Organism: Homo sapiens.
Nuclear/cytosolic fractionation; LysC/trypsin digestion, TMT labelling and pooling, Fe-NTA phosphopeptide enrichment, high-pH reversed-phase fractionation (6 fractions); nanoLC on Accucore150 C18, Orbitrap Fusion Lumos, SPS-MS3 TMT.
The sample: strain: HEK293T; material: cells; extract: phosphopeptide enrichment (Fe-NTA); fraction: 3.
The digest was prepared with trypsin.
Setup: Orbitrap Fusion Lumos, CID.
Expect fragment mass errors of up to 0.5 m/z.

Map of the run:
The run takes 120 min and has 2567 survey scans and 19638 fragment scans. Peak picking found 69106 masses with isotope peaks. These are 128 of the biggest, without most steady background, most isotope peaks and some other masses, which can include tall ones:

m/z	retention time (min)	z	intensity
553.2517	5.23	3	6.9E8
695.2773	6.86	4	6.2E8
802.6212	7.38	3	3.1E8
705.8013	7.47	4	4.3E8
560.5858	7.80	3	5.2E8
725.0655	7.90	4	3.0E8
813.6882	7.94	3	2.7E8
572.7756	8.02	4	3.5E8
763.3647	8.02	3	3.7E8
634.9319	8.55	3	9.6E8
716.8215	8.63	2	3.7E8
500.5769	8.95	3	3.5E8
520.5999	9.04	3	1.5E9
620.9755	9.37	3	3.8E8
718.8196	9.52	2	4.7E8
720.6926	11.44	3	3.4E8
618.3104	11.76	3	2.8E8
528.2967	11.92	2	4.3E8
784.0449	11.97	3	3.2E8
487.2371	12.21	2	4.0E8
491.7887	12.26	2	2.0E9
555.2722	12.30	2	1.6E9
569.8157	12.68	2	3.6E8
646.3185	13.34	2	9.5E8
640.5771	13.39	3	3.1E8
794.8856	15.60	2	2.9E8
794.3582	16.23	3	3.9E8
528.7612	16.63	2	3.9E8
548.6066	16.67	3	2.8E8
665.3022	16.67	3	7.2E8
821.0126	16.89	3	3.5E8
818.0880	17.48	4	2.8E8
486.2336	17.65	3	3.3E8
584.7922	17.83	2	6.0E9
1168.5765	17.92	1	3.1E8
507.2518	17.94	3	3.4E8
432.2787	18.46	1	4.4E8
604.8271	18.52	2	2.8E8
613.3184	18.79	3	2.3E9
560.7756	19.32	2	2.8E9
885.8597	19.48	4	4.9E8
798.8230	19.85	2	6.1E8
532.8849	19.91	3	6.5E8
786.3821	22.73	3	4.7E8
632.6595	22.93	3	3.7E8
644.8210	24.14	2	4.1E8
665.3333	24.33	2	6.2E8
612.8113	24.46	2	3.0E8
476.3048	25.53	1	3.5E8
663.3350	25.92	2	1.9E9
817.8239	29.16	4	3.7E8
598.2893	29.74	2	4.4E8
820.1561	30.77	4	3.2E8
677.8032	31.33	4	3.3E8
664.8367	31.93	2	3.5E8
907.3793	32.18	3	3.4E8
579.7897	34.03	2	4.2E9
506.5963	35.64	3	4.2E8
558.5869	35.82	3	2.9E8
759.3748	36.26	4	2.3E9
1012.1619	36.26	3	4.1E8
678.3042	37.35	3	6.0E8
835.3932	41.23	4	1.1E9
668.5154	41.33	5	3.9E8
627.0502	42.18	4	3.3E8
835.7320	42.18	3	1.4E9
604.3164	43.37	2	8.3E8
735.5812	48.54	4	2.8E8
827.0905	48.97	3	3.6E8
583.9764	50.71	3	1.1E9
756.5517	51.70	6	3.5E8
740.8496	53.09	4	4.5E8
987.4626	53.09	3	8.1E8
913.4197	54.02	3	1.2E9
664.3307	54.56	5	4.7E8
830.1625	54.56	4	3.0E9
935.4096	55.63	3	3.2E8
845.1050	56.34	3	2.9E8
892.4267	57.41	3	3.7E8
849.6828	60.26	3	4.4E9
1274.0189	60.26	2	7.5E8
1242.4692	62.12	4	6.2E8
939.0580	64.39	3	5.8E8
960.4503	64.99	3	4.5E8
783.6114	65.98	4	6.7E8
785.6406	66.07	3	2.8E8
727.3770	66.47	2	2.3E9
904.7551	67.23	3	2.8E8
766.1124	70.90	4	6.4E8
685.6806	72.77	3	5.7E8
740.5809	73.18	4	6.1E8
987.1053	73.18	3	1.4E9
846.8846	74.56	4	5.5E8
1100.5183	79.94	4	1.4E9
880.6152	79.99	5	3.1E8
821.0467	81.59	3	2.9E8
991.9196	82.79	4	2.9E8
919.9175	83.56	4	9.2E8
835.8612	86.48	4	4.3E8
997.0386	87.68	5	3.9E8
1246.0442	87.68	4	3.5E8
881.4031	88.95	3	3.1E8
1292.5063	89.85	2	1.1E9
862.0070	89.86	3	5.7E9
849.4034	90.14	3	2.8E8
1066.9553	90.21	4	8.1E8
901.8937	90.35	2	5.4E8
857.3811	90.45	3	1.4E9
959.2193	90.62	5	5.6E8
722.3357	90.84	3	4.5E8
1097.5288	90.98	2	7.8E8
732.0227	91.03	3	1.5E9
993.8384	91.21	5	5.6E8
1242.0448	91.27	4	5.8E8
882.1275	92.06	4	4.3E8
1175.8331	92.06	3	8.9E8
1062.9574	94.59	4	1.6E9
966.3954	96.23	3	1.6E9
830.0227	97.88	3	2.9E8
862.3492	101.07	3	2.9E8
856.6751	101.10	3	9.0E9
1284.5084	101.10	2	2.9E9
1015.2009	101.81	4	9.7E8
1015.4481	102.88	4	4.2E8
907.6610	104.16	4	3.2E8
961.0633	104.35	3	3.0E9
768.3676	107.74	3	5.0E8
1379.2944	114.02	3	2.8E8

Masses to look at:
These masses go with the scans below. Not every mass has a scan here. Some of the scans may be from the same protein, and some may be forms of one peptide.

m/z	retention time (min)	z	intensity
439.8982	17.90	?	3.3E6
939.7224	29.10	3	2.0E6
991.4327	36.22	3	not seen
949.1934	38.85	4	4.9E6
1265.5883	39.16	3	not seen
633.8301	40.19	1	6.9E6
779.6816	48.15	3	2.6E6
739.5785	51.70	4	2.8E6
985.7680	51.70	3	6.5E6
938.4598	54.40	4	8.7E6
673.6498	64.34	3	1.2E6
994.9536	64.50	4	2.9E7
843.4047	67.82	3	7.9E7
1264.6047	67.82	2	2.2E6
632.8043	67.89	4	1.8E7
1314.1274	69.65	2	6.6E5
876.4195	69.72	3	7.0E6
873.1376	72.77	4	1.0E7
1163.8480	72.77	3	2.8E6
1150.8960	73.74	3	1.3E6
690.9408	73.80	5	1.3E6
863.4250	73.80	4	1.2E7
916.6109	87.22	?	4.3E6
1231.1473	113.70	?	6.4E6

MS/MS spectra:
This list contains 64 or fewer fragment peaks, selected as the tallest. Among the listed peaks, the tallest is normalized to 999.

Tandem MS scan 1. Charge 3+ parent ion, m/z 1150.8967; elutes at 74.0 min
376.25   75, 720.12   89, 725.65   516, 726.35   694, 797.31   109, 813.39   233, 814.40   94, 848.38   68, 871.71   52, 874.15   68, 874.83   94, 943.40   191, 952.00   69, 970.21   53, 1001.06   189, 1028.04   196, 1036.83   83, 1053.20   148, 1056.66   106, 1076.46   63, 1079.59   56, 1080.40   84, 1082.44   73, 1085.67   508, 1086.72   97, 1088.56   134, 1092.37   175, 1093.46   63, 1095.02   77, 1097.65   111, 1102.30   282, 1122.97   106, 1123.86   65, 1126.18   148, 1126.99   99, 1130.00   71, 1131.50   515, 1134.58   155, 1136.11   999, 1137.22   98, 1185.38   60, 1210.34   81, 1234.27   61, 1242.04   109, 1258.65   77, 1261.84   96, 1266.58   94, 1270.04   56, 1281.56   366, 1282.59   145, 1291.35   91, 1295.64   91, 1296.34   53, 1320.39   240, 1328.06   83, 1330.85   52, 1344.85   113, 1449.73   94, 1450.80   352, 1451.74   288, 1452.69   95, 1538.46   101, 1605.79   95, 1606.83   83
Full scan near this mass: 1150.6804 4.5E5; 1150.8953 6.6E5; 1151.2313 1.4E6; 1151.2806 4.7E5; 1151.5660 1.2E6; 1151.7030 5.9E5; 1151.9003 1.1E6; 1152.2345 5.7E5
Peak identities: 376.25 y1, 725.65 b13++, 726.35 y11++, 797.31 b5, 813.39 y5, 814.40 y5 M+1, 874.83 y14++, 952.00 b18-H3PO4++, 1001.06 b18++, 1028.04 y17-H2O++, 1036.83 y17++ or y18-H3PO4++, 1056.66 y7, 1076.46 y18-H2O++, 1082.44 b8, 1085.67 y18++, 1136.11 y21-H3PO4++, 1242.04 y22++, 1261.84 b23++, 1281.56 b11, 1282.59 b11 M+1, 1328.06 y24++, 1449.73 y26++ or b13, 1450.80 y11, 1451.74 y11 M+1, 1538.46 b28++, 1605.79 b15-H3PO4, 1606.83 b15-H3PO4 M+1
Candidate: [TMT6plex]-SHVEDGDIAGAPASS[Phospho]PEAPPAEQDPVQLK[TMT6plex] (80%); alternatively [TMT6plex]-SHVEDGDIAGAPAS[Phospho]SPEAPPAEQDPVQLK[TMT6plex] (15%)
Source protein: Ribosome-binding protein 1 (RRBP1, Q9P2E9)

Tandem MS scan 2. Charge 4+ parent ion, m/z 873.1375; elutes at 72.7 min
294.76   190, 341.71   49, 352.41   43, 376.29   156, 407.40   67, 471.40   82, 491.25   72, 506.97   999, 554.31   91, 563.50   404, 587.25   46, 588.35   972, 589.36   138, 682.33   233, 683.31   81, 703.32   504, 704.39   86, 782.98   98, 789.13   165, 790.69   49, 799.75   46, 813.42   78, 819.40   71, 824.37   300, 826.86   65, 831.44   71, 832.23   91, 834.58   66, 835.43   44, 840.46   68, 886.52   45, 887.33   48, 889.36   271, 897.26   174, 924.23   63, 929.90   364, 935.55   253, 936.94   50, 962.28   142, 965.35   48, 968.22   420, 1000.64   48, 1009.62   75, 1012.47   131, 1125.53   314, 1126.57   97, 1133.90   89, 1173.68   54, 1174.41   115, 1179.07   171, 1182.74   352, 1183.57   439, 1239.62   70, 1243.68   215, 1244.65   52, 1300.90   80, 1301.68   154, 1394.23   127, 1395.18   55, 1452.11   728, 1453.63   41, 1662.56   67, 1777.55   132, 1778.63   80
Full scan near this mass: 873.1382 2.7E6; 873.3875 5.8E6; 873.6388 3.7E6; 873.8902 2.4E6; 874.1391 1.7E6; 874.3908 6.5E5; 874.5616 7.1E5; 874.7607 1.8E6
Peak identities: 294.76 y3++, 341.71 b5++, 352.41 y4++, 376.29 y1, 471.40 b7++, 491.25 y2, 506.97 b8++, 554.31 b4, 563.50 b9++, 588.35 y3, 589.36 y3 M+1, 682.33 b5, 683.31 b5 M+1, 703.32 y4, 704.39 y4 M+1, 789.13 y19+++, 813.42 b6, 819.40 b14++, 826.86 y20+++, 832.23 y5, 889.36 y6, 936.94 y23+++, 1000.64 b17-H2O++, 1009.62 b17++, 1012.47 b8 or y16++, 1125.53 b9, 1126.57 b9 M+1, 1133.90 y19-H3PO4++, 1174.41 y19-NH3++ or y19-H2O++, 1179.07 b20++, 1182.74 y19++, 1239.62 y20++, 1243.68 b21++, 1300.90 b22++, 1394.23 b24++
Candidate: [TMT6plex]-APGVQMQAIPEDAVHEDS[Phospho]GDEDGEDPDK[TMT6plex] (99%)
Source protein: Histone deacetylase 2 (HDAC2, Q92769)

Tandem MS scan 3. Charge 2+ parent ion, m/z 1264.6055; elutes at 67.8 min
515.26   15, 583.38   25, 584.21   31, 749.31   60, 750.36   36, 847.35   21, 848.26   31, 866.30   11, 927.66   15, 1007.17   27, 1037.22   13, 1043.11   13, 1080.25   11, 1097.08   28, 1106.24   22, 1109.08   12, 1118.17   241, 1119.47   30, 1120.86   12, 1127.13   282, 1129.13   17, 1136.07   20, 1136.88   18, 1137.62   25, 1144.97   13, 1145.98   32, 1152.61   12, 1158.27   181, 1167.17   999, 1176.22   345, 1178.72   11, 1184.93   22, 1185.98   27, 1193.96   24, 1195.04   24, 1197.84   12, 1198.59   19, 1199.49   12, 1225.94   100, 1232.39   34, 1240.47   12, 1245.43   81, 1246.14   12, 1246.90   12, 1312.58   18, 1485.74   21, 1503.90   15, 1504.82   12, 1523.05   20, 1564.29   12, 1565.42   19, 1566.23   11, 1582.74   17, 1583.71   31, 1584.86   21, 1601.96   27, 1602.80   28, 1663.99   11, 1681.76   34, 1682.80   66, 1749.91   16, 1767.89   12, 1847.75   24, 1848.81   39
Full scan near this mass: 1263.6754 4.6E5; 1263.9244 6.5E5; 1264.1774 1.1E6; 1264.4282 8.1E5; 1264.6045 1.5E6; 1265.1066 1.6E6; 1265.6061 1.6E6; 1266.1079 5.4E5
Peak identities: 583.38 y5, 584.21 b3-H3PO4, 749.31 y7-H3PO4, 847.35 y7, 848.26 b5-H3PO4, 1118.17 b17-H2O++, 1127.13 b17++, 1485.74 y13, 1583.71 b12-H3PO4, 1584.86 b12-H3PO4 M+1, 1681.76 b12, 1847.75 b14-H3PO4
Candidate: [TMT6plex]-ERS[Phospho]PS[Phospho]PLRGNVVPS[Phospho]PLPTR (85%); alternatively [TMT6plex]-ERS[Phospho]PS[Phospho]PLRGNVVPSPLPT[Phospho]R (5%)
Source protein: Calcium-regulated heat-stable protein 1 (CARHSP1, Q9Y2V2)

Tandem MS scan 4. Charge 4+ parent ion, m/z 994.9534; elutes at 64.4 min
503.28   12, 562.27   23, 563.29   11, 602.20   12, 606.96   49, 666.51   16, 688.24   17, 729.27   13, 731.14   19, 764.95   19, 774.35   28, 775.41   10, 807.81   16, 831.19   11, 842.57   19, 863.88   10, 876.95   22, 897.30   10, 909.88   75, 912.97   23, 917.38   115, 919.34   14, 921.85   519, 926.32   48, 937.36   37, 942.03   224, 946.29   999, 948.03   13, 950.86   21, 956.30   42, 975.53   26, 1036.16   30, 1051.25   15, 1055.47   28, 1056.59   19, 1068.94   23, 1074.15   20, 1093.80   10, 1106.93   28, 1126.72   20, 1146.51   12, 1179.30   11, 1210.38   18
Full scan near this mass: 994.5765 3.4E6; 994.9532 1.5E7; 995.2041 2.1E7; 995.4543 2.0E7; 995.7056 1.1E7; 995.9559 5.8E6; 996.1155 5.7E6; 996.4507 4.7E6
Peak identities: 562.27 y3, 563.29 y3 M+1, 774.35 y5, 775.41 y5 M+1, 942.03 y18-H3PO4+++, 956.30 b7, 1055.47 b8, 1056.59 b8 M+1
Candidate: [TMT6plex]-DSAPELNVS[Phospho]S[Phospho]S[Phospho]ETEEDK[TMT6plex]EEAK[TMT6plex]PDGEK[TMT6plex] (55%); alternatively [TMT6plex]-DSAPELNVS[Phospho]S[Phospho]SET[Phospho]EEDK[TMT6plex]EEAK[TMT6plex]PDGEK[TMT6plex] (15%); alternatively [TMT6plex]-DSAPELNVS[Phospho]SS[Phospho]ET[Phospho]EEDK[TMT6plex]EEAK[TMT6plex]PDGEK[TMT6plex] (10%); alternatively [TMT6plex]-DSAPELNVSS[Phospho]S[Phospho]ET[Phospho]EEDK[TMT6plex]EEAK[TMT6plex]PDGEK[TMT6plex] (5%); alternatively something else (15%)
Source protein: Ubiquitin carboxyl-terminal hydrolase 48 (USP48, Q86UV5)

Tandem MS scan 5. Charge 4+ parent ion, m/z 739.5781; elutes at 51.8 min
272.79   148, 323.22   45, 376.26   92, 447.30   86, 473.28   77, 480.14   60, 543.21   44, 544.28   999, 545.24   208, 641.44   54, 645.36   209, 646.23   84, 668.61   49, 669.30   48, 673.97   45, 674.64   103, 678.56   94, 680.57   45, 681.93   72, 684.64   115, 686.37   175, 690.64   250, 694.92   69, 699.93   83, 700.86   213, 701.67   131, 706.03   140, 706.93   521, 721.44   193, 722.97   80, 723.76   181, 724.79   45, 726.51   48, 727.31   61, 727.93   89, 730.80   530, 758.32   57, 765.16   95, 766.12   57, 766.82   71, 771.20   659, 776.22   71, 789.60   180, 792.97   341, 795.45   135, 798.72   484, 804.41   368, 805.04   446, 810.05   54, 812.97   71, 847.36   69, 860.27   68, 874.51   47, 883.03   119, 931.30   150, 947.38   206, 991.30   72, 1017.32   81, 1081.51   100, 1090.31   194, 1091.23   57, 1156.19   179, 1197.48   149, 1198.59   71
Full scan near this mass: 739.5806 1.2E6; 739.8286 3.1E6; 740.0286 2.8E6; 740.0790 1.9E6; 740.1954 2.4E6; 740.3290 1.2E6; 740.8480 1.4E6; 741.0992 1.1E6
Peak identities: 272.79 y3++, 323.22 y4++, 376.26 y1, 447.30 y2, 544.28 y3, 545.24 y3 M+1, 645.36 y4, 646.23 y4 M+1, 674.64 b9++, 690.64 b10-H3PO4++, 795.45 y13-H2O++, 798.72 b12-H3PO4++, 804.41 y13++, 847.36 b12++, 883.03 b13++, 947.38 b14++, 1017.32 b16-H2O++, 1081.51 b17-H2O++, 1090.31 b17++, 1156.19 b18++, 1197.48 b19-H2O++
Candidate: [TMT6plex]-RAS[Phospho]WAS[Phospho]ENGETDAEGTQMTPAK[TMT6plex] (90%); alternatively [TMT6plex]-RASWAS[Phospho]ENGET[Phospho]DAEGTQMTPAK[TMT6plex] (5%)
Source protein: General transcription factor 3C polypeptide 1 (GTF3C1, Q12789)

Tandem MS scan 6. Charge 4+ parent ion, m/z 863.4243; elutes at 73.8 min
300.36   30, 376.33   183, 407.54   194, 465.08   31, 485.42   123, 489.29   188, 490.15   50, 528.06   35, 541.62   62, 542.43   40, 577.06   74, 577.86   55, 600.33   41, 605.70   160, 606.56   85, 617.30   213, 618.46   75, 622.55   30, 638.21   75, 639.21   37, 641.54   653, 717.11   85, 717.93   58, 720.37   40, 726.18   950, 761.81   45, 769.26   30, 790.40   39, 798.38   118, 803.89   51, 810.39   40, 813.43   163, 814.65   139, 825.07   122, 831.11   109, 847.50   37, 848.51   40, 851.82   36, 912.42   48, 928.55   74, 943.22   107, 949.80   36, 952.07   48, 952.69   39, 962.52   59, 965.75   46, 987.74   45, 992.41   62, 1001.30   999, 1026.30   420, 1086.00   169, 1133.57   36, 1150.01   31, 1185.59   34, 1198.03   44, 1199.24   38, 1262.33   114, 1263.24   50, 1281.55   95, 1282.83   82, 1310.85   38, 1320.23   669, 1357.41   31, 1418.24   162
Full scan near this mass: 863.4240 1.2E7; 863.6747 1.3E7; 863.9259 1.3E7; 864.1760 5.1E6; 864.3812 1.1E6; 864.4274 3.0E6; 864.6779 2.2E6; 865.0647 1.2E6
Peak identities: 376.33 y1, 407.54 y5++, 485.42 b7++, 489.29 y2, 490.15 y2 M+1, 600.33 y3-NH3, 605.70 b10++, 617.30 y3, 618.46 y3 M+1, 641.54 b11++, 726.18 y11++, 813.43 y5, 851.82 b16-H3PO4++, 928.55 y6, 952.07 b18-H3PO4++, 1001.30 y16++ or b18++, 1086.00 y18++, 1133.57 b21++, 1185.59 y8, 1198.03 b22++, 1262.33 b23++, 1281.55 b11
Candidate: [TMT6plex]-SHVEDGDIAGAPASS[Phospho]PEAPPAEQDPVQLK[TMT6plex] (85%); alternatively [TMT6plex]-SHVEDGDIAGAPAS[Phospho]SPEAPPAEQDPVQLK[TMT6plex] (15%)
Source protein: Ribosome-binding protein 1 (RRBP1, Q9P2E9)

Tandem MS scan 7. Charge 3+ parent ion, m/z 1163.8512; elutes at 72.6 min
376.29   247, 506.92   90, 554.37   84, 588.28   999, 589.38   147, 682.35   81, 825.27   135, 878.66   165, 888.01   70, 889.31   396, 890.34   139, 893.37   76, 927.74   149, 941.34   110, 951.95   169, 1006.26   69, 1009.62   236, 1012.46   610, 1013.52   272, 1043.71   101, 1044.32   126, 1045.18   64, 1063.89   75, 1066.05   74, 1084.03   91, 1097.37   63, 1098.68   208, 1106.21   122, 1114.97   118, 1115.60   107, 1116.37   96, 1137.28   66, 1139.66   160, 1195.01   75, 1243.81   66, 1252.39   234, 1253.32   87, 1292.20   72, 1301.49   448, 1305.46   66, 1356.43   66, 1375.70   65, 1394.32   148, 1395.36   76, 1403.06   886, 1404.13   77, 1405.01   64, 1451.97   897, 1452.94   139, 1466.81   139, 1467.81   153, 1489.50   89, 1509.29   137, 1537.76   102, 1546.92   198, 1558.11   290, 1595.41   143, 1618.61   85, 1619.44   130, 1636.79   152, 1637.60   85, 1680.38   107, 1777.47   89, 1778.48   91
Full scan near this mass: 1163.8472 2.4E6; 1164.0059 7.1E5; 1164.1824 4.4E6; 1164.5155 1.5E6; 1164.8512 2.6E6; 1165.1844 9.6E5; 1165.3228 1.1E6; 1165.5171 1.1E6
The same neutral mass as scan 2, in a different charge state and at about the same time. The peaks in common include scan 2's b5, b8++, b17++, b21++, b24++, y1, y3 and y6.
Peak identities: 376.29 y1, 506.92 b8++, 554.37 b4, 588.28 y3, 589.38 y3 M+1, 682.35 b5, 889.31 y6, 890.34 y6 M+1, 893.37 y22+++, 927.74 y14++ or y15-H3PO4++, 941.34 b7, 951.95 b16++, 1009.62 b17++, 1012.46 b8 or y16++, 1063.89 y27+++, 1084.03 b18-H2O++, 1195.01 b21-H3PO4++, 1243.81 b21++, 1292.20 b22-H2O++, 1301.49 b22++, 1305.46 y10, 1394.32 b24++, 1403.06 b25-H3PO4++, 1451.97 b25++, 1466.81 b12, 1489.50 y12-H3PO4, 1537.76 b13, 1546.92 y26++, 1558.11 b27++, 1595.41 y27++, 1618.61 y13-H3PO4, 1636.79 b14, 1637.60 b14 M+1
Candidate: [TMT6plex]-APGVQMQAIPEDAVHEDS[Phospho]GDEDGEDPDK[TMT6plex] (99%)
Source protein: Histone deacetylase 2 (HDAC2, Q92769)

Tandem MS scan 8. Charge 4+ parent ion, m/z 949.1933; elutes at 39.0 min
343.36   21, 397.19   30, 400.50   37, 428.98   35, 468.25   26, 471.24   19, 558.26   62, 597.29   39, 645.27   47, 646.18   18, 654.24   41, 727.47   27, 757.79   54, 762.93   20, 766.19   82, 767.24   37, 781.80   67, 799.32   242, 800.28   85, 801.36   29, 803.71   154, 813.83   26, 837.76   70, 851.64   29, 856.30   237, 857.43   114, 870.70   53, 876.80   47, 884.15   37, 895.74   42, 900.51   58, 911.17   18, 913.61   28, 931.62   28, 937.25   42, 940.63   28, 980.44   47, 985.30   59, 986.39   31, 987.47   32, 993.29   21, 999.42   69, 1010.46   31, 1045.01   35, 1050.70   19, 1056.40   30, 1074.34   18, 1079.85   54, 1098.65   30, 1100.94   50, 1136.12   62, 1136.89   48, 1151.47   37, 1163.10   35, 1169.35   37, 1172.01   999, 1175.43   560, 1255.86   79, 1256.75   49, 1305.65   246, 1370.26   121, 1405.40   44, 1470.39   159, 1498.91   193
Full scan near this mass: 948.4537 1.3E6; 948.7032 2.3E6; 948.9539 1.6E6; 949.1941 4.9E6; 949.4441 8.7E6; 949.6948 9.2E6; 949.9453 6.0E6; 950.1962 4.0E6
Peak identities: 471.24 y4, 558.26 y5, 645.27 y6, 646.18 y6 M+1, 766.19 b5, 767.24 b5 M+1, 799.32 y8, 800.28 y8 M+1, 856.30 y9, 857.43 y9 M+1, 985.30 y10, 986.39 y10 M+1, 987.47 b18-H3PO4++, 1056.40 y11, 1136.12 b20++, 1172.01 b21++
Candidate: [TMT6plex]-SS[Phospho]PGQPEAGPEGAQERPSQAAPAVEAEGPGSSQAPR (65%); alternatively [TMT6plex]-S[Phospho]SPGQPEAGPEGAQERPSQAAPAVEAEGPGSSQAPR (25%); alternatively [TMT6plex]-SSPGQPEAGPEGAQERPS[Phospho]QAAPAVEAEGPGSSQAPR (5%)
Source protein: Alpha-taxilin (TXLNA, P40222)

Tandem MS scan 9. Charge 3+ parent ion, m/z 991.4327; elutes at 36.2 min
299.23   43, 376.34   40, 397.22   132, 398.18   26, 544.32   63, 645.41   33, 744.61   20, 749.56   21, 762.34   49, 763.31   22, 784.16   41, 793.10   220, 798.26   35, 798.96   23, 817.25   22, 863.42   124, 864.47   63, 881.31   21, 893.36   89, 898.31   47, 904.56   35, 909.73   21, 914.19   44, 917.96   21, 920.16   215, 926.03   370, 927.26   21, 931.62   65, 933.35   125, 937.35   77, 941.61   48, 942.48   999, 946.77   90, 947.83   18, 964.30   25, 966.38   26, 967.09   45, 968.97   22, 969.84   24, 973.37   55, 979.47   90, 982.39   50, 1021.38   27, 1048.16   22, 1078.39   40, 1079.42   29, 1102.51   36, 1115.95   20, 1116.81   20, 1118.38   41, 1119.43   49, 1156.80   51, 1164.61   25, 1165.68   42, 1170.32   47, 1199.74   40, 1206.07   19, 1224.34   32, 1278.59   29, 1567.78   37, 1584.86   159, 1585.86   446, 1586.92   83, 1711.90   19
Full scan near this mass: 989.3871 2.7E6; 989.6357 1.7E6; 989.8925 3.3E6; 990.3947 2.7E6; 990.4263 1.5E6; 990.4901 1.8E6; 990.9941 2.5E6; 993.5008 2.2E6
Peak identities: 376.34 y1, 544.32 y3, 645.41 y4, 798.26 b12-H3PO4++, 863.42 b5-H2O, 898.31 b14-H3PO4++, 920.16 y6, 1021.38 y7, 1078.39 y8, 1278.59 y10
Candidate: [TMT6plex]-RAS[Phospho]WASENGET[Phospho]DAEGTQM[Oxidation]TPAK[TMT6plex] as its M+1 isotope (35%); alternatively [TMT6plex]-RAS[Phospho]WAS[Phospho]EN[Deamidated]GETDAEGTQM[Oxidation]TPAK[TMT6plex] (35%); alternatively [TMT6plex]-RAS[Phospho]WAS[Phospho]ENGETDAEGTQM[Oxidation]TPAK[TMT6plex] as its M+1 isotope (10%); alternatively [TMT6plex]-RASWAS[Phospho]ENGET[Phospho]DAEGTQM[Oxidation]TPAK[TMT6plex] as its M+1 isotope (5%)
Source protein: General transcription factor 3C polypeptide 1 (GTF3C1, Q12789)

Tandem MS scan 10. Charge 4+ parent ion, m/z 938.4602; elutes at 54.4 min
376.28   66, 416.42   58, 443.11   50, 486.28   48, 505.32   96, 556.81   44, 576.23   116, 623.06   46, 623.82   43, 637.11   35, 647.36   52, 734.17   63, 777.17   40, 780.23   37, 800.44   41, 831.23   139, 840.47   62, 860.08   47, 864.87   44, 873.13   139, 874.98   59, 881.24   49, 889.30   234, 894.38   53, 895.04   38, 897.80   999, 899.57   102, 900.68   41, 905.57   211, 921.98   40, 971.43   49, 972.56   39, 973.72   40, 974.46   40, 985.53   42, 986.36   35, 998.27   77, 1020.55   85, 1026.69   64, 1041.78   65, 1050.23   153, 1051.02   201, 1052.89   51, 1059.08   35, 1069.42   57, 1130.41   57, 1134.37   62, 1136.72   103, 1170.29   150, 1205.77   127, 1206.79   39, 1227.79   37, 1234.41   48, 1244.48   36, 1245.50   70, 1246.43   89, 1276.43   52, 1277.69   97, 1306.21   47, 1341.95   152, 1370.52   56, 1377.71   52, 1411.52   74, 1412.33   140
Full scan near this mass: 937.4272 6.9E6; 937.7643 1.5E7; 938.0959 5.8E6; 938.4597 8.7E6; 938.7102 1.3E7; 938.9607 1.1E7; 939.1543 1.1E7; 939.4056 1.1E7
Peak identities: 376.28 y1, 486.28 y8-H3PO4++, 505.32 y2, 576.23 y3, 647.36 y4, 734.17 y5, 800.44 b5, 831.23 y6, 897.80 y24+++, 971.43 y8-H3PO4, 972.56 y8-H3PO4 M+1, 998.27 y7, 1050.23 b16++, 1069.42 y8, 1130.41 b9, 1170.29 b19++, 1205.77 b20++, 1277.69 b22++, 1306.21 b23++, 1341.95 b24++, 1411.52 b26-H3PO4++, 1412.33 y13
Candidate: [TMT6plex]-EELQAN[Deamidated]GSAPAADK[TMT6plex]EEPAAAGSGAAS[Phospho]PSAAEK[TMT6plex] (90%)
Source protein: Myristoylated alanine-rich C-kinase substrate (MARCKS, P29966)

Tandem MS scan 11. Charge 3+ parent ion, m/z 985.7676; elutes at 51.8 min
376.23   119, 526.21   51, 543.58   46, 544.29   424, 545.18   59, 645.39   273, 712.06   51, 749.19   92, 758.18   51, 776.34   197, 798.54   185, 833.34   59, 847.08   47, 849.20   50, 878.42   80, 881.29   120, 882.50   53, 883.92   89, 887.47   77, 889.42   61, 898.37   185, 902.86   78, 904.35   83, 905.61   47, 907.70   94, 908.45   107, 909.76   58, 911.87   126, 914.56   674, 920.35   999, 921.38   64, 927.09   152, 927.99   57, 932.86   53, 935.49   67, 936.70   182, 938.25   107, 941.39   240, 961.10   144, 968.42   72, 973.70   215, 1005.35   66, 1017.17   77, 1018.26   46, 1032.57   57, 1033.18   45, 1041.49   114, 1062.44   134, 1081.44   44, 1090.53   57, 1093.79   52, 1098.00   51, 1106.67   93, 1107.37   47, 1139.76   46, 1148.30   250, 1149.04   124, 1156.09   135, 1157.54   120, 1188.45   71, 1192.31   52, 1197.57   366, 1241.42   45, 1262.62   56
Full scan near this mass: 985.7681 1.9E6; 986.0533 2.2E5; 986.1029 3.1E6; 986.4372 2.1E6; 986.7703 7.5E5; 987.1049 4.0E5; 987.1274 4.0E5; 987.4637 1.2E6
The same neutral mass as scan 5, at another charge and at about the same time. A modification may sit on another residue here, which would move the fragments between the two sites. The peaks in common include scan 5's b17++, b18++, y1, y3 and y4.
Peak identities: 376.23 y1, 526.21 b3-H3PO4, 544.29 y3, 545.18 y3 M+1, 645.39 y4, 776.34 y5, 798.54 b12-H3PO4++, 881.29 b5, 887.47 y6-NH3, 898.37 b14-H3PO4++, 904.35 y6, 927.09 b15-H3PO4++, 938.25 b14-H2O++, 968.42 b6, 1005.35 y7, 1041.49 b17-H3PO4++, 1062.44 y8, 1081.44 b17-H2O++, 1090.53 b17++, 1107.37 b18-H3PO4++, 1156.09 b18++, 1157.54 b19-H3PO4++ or y19-H2O++, 1197.57 b19-H2O++, 1262.62 y10
Candidate: [TMT6plex]-RAS[Phospho]WASENGET[Phospho]DAEGTQMTPAK[TMT6plex] (60%); alternatively [TMT6plex]-RAS[Phospho]WAS[Phospho]ENGETDAEGTQMTPAK[TMT6plex] (30%); alternatively [TMT6plex]-RASWAS[Phospho]ENGET[Phospho]DAEGTQMTPAK[TMT6plex] (5%)
Source protein: General transcription factor 3C polypeptide 1 (GTF3C1, Q12789)

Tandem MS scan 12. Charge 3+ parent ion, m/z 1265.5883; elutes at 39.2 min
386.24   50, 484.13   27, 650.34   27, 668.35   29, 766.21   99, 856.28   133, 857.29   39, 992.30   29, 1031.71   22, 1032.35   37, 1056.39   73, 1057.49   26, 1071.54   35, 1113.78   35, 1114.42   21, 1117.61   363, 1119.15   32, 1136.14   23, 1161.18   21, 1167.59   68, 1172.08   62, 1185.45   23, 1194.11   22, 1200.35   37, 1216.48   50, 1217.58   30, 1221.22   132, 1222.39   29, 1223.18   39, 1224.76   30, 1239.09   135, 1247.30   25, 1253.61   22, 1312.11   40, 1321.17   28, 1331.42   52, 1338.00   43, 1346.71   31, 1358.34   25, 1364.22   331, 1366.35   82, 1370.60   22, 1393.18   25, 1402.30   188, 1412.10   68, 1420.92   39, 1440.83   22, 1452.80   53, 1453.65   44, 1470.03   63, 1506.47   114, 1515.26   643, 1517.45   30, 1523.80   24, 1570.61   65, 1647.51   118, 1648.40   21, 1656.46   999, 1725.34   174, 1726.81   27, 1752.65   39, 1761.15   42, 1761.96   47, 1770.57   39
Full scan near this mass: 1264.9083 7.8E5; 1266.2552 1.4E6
Peak identities: 386.24 b2-H3PO4, 484.13 b2, 668.35 b5-H3PO4, 766.21 b5, 856.28 y9, 857.29 y9 M+1, 992.30 b7, 1056.39 y11, 1057.49 y11 M+1, 1136.14 b20++, 1185.45 y12, 1200.35 b10-NH3, 1224.76 y25++, 1366.35 y28++, 1420.92 b27-H3PO4++, 1452.80 y15, 1453.65 y15 M+1, 1506.47 y16-NH3 or y31-NH3++, 1523.80 y16, 1647.51 y34-NH3++, 1761.15 b35-H3PO4++
Candidate: [TMT6plex]-SS[Phospho]PGQPEAGPEGAQERPSQAAPAVEAEGPGSSQAPR as its M+1 isotope (75%); alternatively [TMT6plex]-S[Phospho]SPGQPEAGPEGAQERPSQAAPAVEAEGPGSSQAPR as its M+1 isotope (15%)
Source protein: Alpha-taxilin (TXLNA, P40222)

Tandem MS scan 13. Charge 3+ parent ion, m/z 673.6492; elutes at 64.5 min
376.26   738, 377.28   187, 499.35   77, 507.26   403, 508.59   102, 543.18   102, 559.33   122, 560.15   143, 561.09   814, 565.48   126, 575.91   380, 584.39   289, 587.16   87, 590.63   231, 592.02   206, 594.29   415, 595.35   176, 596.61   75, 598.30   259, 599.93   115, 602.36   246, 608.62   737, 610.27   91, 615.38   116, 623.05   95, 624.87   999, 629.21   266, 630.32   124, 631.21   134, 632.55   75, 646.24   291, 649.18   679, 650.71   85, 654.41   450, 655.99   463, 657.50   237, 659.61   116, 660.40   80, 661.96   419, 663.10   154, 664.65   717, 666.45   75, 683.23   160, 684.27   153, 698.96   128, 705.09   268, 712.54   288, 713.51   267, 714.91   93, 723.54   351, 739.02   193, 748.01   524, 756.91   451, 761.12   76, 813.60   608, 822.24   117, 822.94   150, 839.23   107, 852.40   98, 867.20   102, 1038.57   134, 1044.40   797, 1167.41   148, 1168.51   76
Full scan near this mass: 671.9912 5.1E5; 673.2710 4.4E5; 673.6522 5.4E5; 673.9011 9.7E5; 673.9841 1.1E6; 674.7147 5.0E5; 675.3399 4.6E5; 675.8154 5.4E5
Peak identities: 376.26 y1, 377.28 y1 M+1, 507.26 y2, 584.39 b8++, 594.29 y3, 595.35 y3 M+1, 599.93 b9-H3PO4++, 649.18 b9++, 654.41 b4-H3PO4, 664.65 b10-H3PO4++, 723.54 y4, 748.01 b11-H2O++, 756.91 b11++, 813.60 b12-H2O++, 822.24 b12++, 839.23 y12++ or a5, 852.40 y5, 867.20 b5, 1038.57 b7, 1167.41 b8, 1168.51 b8 M+1
Candidate: [TMT6plex]-LES[Phospho]IDGNEEESMK[TMT6plex] (99%)
Source protein: Gem-associated protein 5 (GEMIN5, Q8TEQ6)

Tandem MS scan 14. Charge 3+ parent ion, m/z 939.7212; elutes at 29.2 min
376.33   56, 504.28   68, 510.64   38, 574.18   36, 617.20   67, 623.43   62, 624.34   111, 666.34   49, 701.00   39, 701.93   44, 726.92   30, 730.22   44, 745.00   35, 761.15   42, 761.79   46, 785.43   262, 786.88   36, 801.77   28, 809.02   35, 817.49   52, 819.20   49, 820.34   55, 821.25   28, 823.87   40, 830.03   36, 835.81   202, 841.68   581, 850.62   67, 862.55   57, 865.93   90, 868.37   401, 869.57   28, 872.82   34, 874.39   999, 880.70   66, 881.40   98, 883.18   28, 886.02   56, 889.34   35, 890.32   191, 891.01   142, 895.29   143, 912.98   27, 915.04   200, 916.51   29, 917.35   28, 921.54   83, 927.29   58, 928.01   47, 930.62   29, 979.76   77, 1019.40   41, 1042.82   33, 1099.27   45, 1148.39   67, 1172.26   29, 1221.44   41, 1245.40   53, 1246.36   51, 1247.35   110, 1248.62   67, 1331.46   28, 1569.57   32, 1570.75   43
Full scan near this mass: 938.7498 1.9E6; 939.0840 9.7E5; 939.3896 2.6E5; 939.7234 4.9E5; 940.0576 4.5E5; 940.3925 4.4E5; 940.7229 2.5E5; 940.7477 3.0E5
Peak identities: 376.33 y1, 504.28 y2, 666.34 b6++, 868.37 b3, 869.57 b3 M+1, 890.32 y6, 891.01 b10-H2O++, 915.04 b11-H3PO4++, 979.76 b12-H3PO4++, 1019.40 y7, 1172.26 b16-H3PO4++, 1221.44 b16++, 1331.46 b6
Candidate: [TMT6plex]-K[TMT6plex]NS[Phospho]S[Phospho]T[Phospho]DQGS[Phospho]DEEGSLQK[TMT6plex] (95%)
Source protein: General transcription factor 3C polypeptide 1 (GTF3C1, Q12789)

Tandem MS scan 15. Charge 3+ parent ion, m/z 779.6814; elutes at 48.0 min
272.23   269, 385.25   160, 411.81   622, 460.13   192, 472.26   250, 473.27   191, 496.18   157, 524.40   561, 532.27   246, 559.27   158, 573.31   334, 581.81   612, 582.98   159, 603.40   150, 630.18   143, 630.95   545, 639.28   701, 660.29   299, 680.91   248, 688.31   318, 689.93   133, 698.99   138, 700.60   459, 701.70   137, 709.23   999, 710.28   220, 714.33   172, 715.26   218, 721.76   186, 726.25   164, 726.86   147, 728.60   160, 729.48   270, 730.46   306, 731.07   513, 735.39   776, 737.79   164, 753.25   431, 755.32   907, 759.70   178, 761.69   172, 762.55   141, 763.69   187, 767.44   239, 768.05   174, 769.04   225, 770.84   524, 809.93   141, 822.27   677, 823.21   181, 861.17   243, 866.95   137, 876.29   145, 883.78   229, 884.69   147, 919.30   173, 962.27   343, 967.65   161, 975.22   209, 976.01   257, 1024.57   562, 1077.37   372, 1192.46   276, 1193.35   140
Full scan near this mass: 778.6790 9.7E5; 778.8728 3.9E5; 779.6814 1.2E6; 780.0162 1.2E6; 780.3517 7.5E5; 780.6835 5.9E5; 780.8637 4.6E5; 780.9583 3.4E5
Peak identities: 272.23 y2, 385.25 y3, 411.81 b6-H3PO4++, 472.26 y4, 496.18 b2, 524.40 b8-H3PO4++, 573.31 b8++, 581.81 b9-H3PO4++, 603.40 y5, 630.95 b9++, 639.28 b10-H3PO4++, 660.29 y6, 688.31 b10++, 689.93 b11-H3PO4++, 709.23 y13++, 735.39 b5-H2O, 753.25 b5, 822.27 b6-H3PO4, 823.21 b6-H3PO4 M+1, 861.17 y8, 919.30 b7-H3PO4, 962.27 y9, 1024.57 b17-H2O++, 1077.37 y10, 1192.46 y11, 1193.35 y11 M+1
Candidate: [TMT6plex]-EHSGLS[Phospho]PQDDTNSGMSIPR (90%); alternatively [TMT6plex]-EHS[Phospho]GLSPQDDTNSGMSIPR (10%)
Source protein: Nuclear receptor coactivator 1 (NCOA1, Q15788)

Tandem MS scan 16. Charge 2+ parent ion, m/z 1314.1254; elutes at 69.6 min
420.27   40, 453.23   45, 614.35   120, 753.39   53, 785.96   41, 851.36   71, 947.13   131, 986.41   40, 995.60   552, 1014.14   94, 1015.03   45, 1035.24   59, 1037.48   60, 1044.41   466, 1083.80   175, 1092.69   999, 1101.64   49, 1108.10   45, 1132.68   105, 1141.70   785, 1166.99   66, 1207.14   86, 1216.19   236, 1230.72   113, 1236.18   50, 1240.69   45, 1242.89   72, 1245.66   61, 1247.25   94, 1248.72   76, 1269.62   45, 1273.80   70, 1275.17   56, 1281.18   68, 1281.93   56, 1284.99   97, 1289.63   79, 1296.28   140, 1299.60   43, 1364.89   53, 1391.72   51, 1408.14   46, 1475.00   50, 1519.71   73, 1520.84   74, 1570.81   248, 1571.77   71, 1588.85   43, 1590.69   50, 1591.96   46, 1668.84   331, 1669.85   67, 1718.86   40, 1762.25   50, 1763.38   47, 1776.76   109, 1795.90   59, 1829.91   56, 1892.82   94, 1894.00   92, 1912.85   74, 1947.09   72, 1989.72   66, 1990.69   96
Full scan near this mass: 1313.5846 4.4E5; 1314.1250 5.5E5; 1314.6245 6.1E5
Peak identities: 453.23 y3, 753.39 y7-H3PO4, 785.96 y15-H3PO4++, 851.36 y7, 947.13 y18-H3PO4++, 995.60 y19-H3PO4++, 1037.48 y9, 1044.41 y19++ or y20-H3PO4++, 1092.69 y21-H3PO4++, 1132.68 y21-H2O++, 1141.70 y21++, 1391.72 b13, 1519.71 b14, 1520.84 b14 M+1, 1570.81 y15-H3PO4, 1590.69 b15, 1668.84 y15, 1669.85 y15 M+1, 1776.76 b17, 1795.90 y17-H3PO4, 1892.82 y18-H3PO4, 1947.09 b19, 1990.69 y18
Candidate: [Acetyl]-SSEPPPPPQPPTHQASVGLLDT[Phospho]PR (99%)
Source protein: Calcium-regulated heat-stable protein 1 (CARHSP1, Q9Y2V2)

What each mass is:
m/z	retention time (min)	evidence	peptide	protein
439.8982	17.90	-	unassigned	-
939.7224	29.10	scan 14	[TMT6plex]-K[TMT6plex]NS[Phospho]S[Phospho]T[Phospho]DQGS[Phospho]DEEGSLQK[TMT6plex]	GTF3C1
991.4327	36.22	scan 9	[TMT6plex]-RAS[Phospho]WASENGET[Phospho]DAEGTQM[Oxidation]TPAK[TMT6plex] as its M+1 isotope (modification uncertain)	GTF3C1
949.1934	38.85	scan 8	[TMT6plex]-SS[Phospho]PGQPEAGPEGAQERPSQAAPAVEAEGPGSSQAPR (site uncertain)	TXLNA
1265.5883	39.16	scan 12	[TMT6plex]-SS[Phospho]PGQPEAGPEGAQERPSQAAPAVEAEGPGSSQAPR as its M+1 isotope (site uncertain)	TXLNA
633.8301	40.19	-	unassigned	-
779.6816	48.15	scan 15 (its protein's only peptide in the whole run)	[TMT6plex]-EHSGLS[Phospho]PQDDTNSGMSIPR (site uncertain)	NCOA1 (rests on one peptide)
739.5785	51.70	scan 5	[TMT6plex]-RAS[Phospho]WAS[Phospho]ENGETDAEGTQMTPAK[TMT6plex] (site uncertain)	GTF3C1
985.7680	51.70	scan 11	[TMT6plex]-RAS[Phospho]WASENGET[Phospho]DAEGTQMTPAK[TMT6plex] (site uncertain)	GTF3C1
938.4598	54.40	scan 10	[TMT6plex]-EELQAN[Deamidated]GSAPAADK[TMT6plex]EEPAAAGSGAAS[Phospho]PSAAEK[TMT6plex]	MARCKS
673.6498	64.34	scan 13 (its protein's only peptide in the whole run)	[TMT6plex]-LES[Phospho]IDGNEEESMK[TMT6plex]	GEMIN5 (rests on one peptide)
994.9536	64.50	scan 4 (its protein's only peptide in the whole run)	[TMT6plex]-DSAPELNVS[Phospho]S[Phospho]S[Phospho]ETEEDK[TMT6plex]EEAK[TMT6plex]PDGEK[TMT6plex] (site uncertain)	USP48 (rests on one peptide)
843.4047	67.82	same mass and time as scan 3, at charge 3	[TMT6plex]-ERS[Phospho]PS[Phospho]PLRGNVVPS[Phospho]PLPTR (site uncertain)	CARHSP1
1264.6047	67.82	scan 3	[TMT6plex]-ERS[Phospho]PS[Phospho]PLRGNVVPS[Phospho]PLPTR (site uncertain)	CARHSP1
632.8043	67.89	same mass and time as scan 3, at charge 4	[TMT6plex]-ERS[Phospho]PS[Phospho]PLRGNVVPS[Phospho]PLPTR (site uncertain)	CARHSP1
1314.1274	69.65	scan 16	[Acetyl]-SSEPPPPPQPPTHQASVGLLDT[Phospho]PR	CARHSP1
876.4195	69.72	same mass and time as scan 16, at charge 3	[Acetyl]-SSEPPPPPQPPTHQASVGLLDT[Phospho]PR	CARHSP1
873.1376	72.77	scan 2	[TMT6plex]-APGVQMQAIPEDAVHEDS[Phospho]GDEDGEDPDK[TMT6plex]	HDAC2
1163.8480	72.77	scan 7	[TMT6plex]-APGVQMQAIPEDAVHEDS[Phospho]GDEDGEDPDK[TMT6plex]	HDAC2
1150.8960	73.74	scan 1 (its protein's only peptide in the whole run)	[TMT6plex]-SHVEDGDIAGAPASS[Phospho]PEAPPAEQDPVQLK[TMT6plex] (site uncertain)	RRBP1 (rests on one peptide)
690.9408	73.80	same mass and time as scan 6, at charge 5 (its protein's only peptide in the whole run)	[TMT6plex]-SHVEDGDIAGAPASS[Phospho]PEAPPAEQDPVQLK[TMT6plex] (site uncertain)	RRBP1 (rests on one peptide)
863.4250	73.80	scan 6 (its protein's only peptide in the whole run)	[TMT6plex]-SHVEDGDIAGAPASS[Phospho]PEAPPAEQDPVQLK[TMT6plex] (site uncertain)	RRBP1 (rests on one peptide)
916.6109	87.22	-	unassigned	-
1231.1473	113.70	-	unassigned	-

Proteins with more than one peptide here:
- Scans 3 and 16: 2 peptides of Calcium-regulated heat-stable protein 1 (CARHSP1, Q9Y2V2). These scans cover residues 2-25 and 28-46 of its 147 residues.
- Scans 5, 9, 11 and 14: 2 peptides of General transcription factor 3C polypeptide 1 (GTF3C1, Q12789). These scans cover residues 1060-1076 and 1863-1884 of its 2109 residues.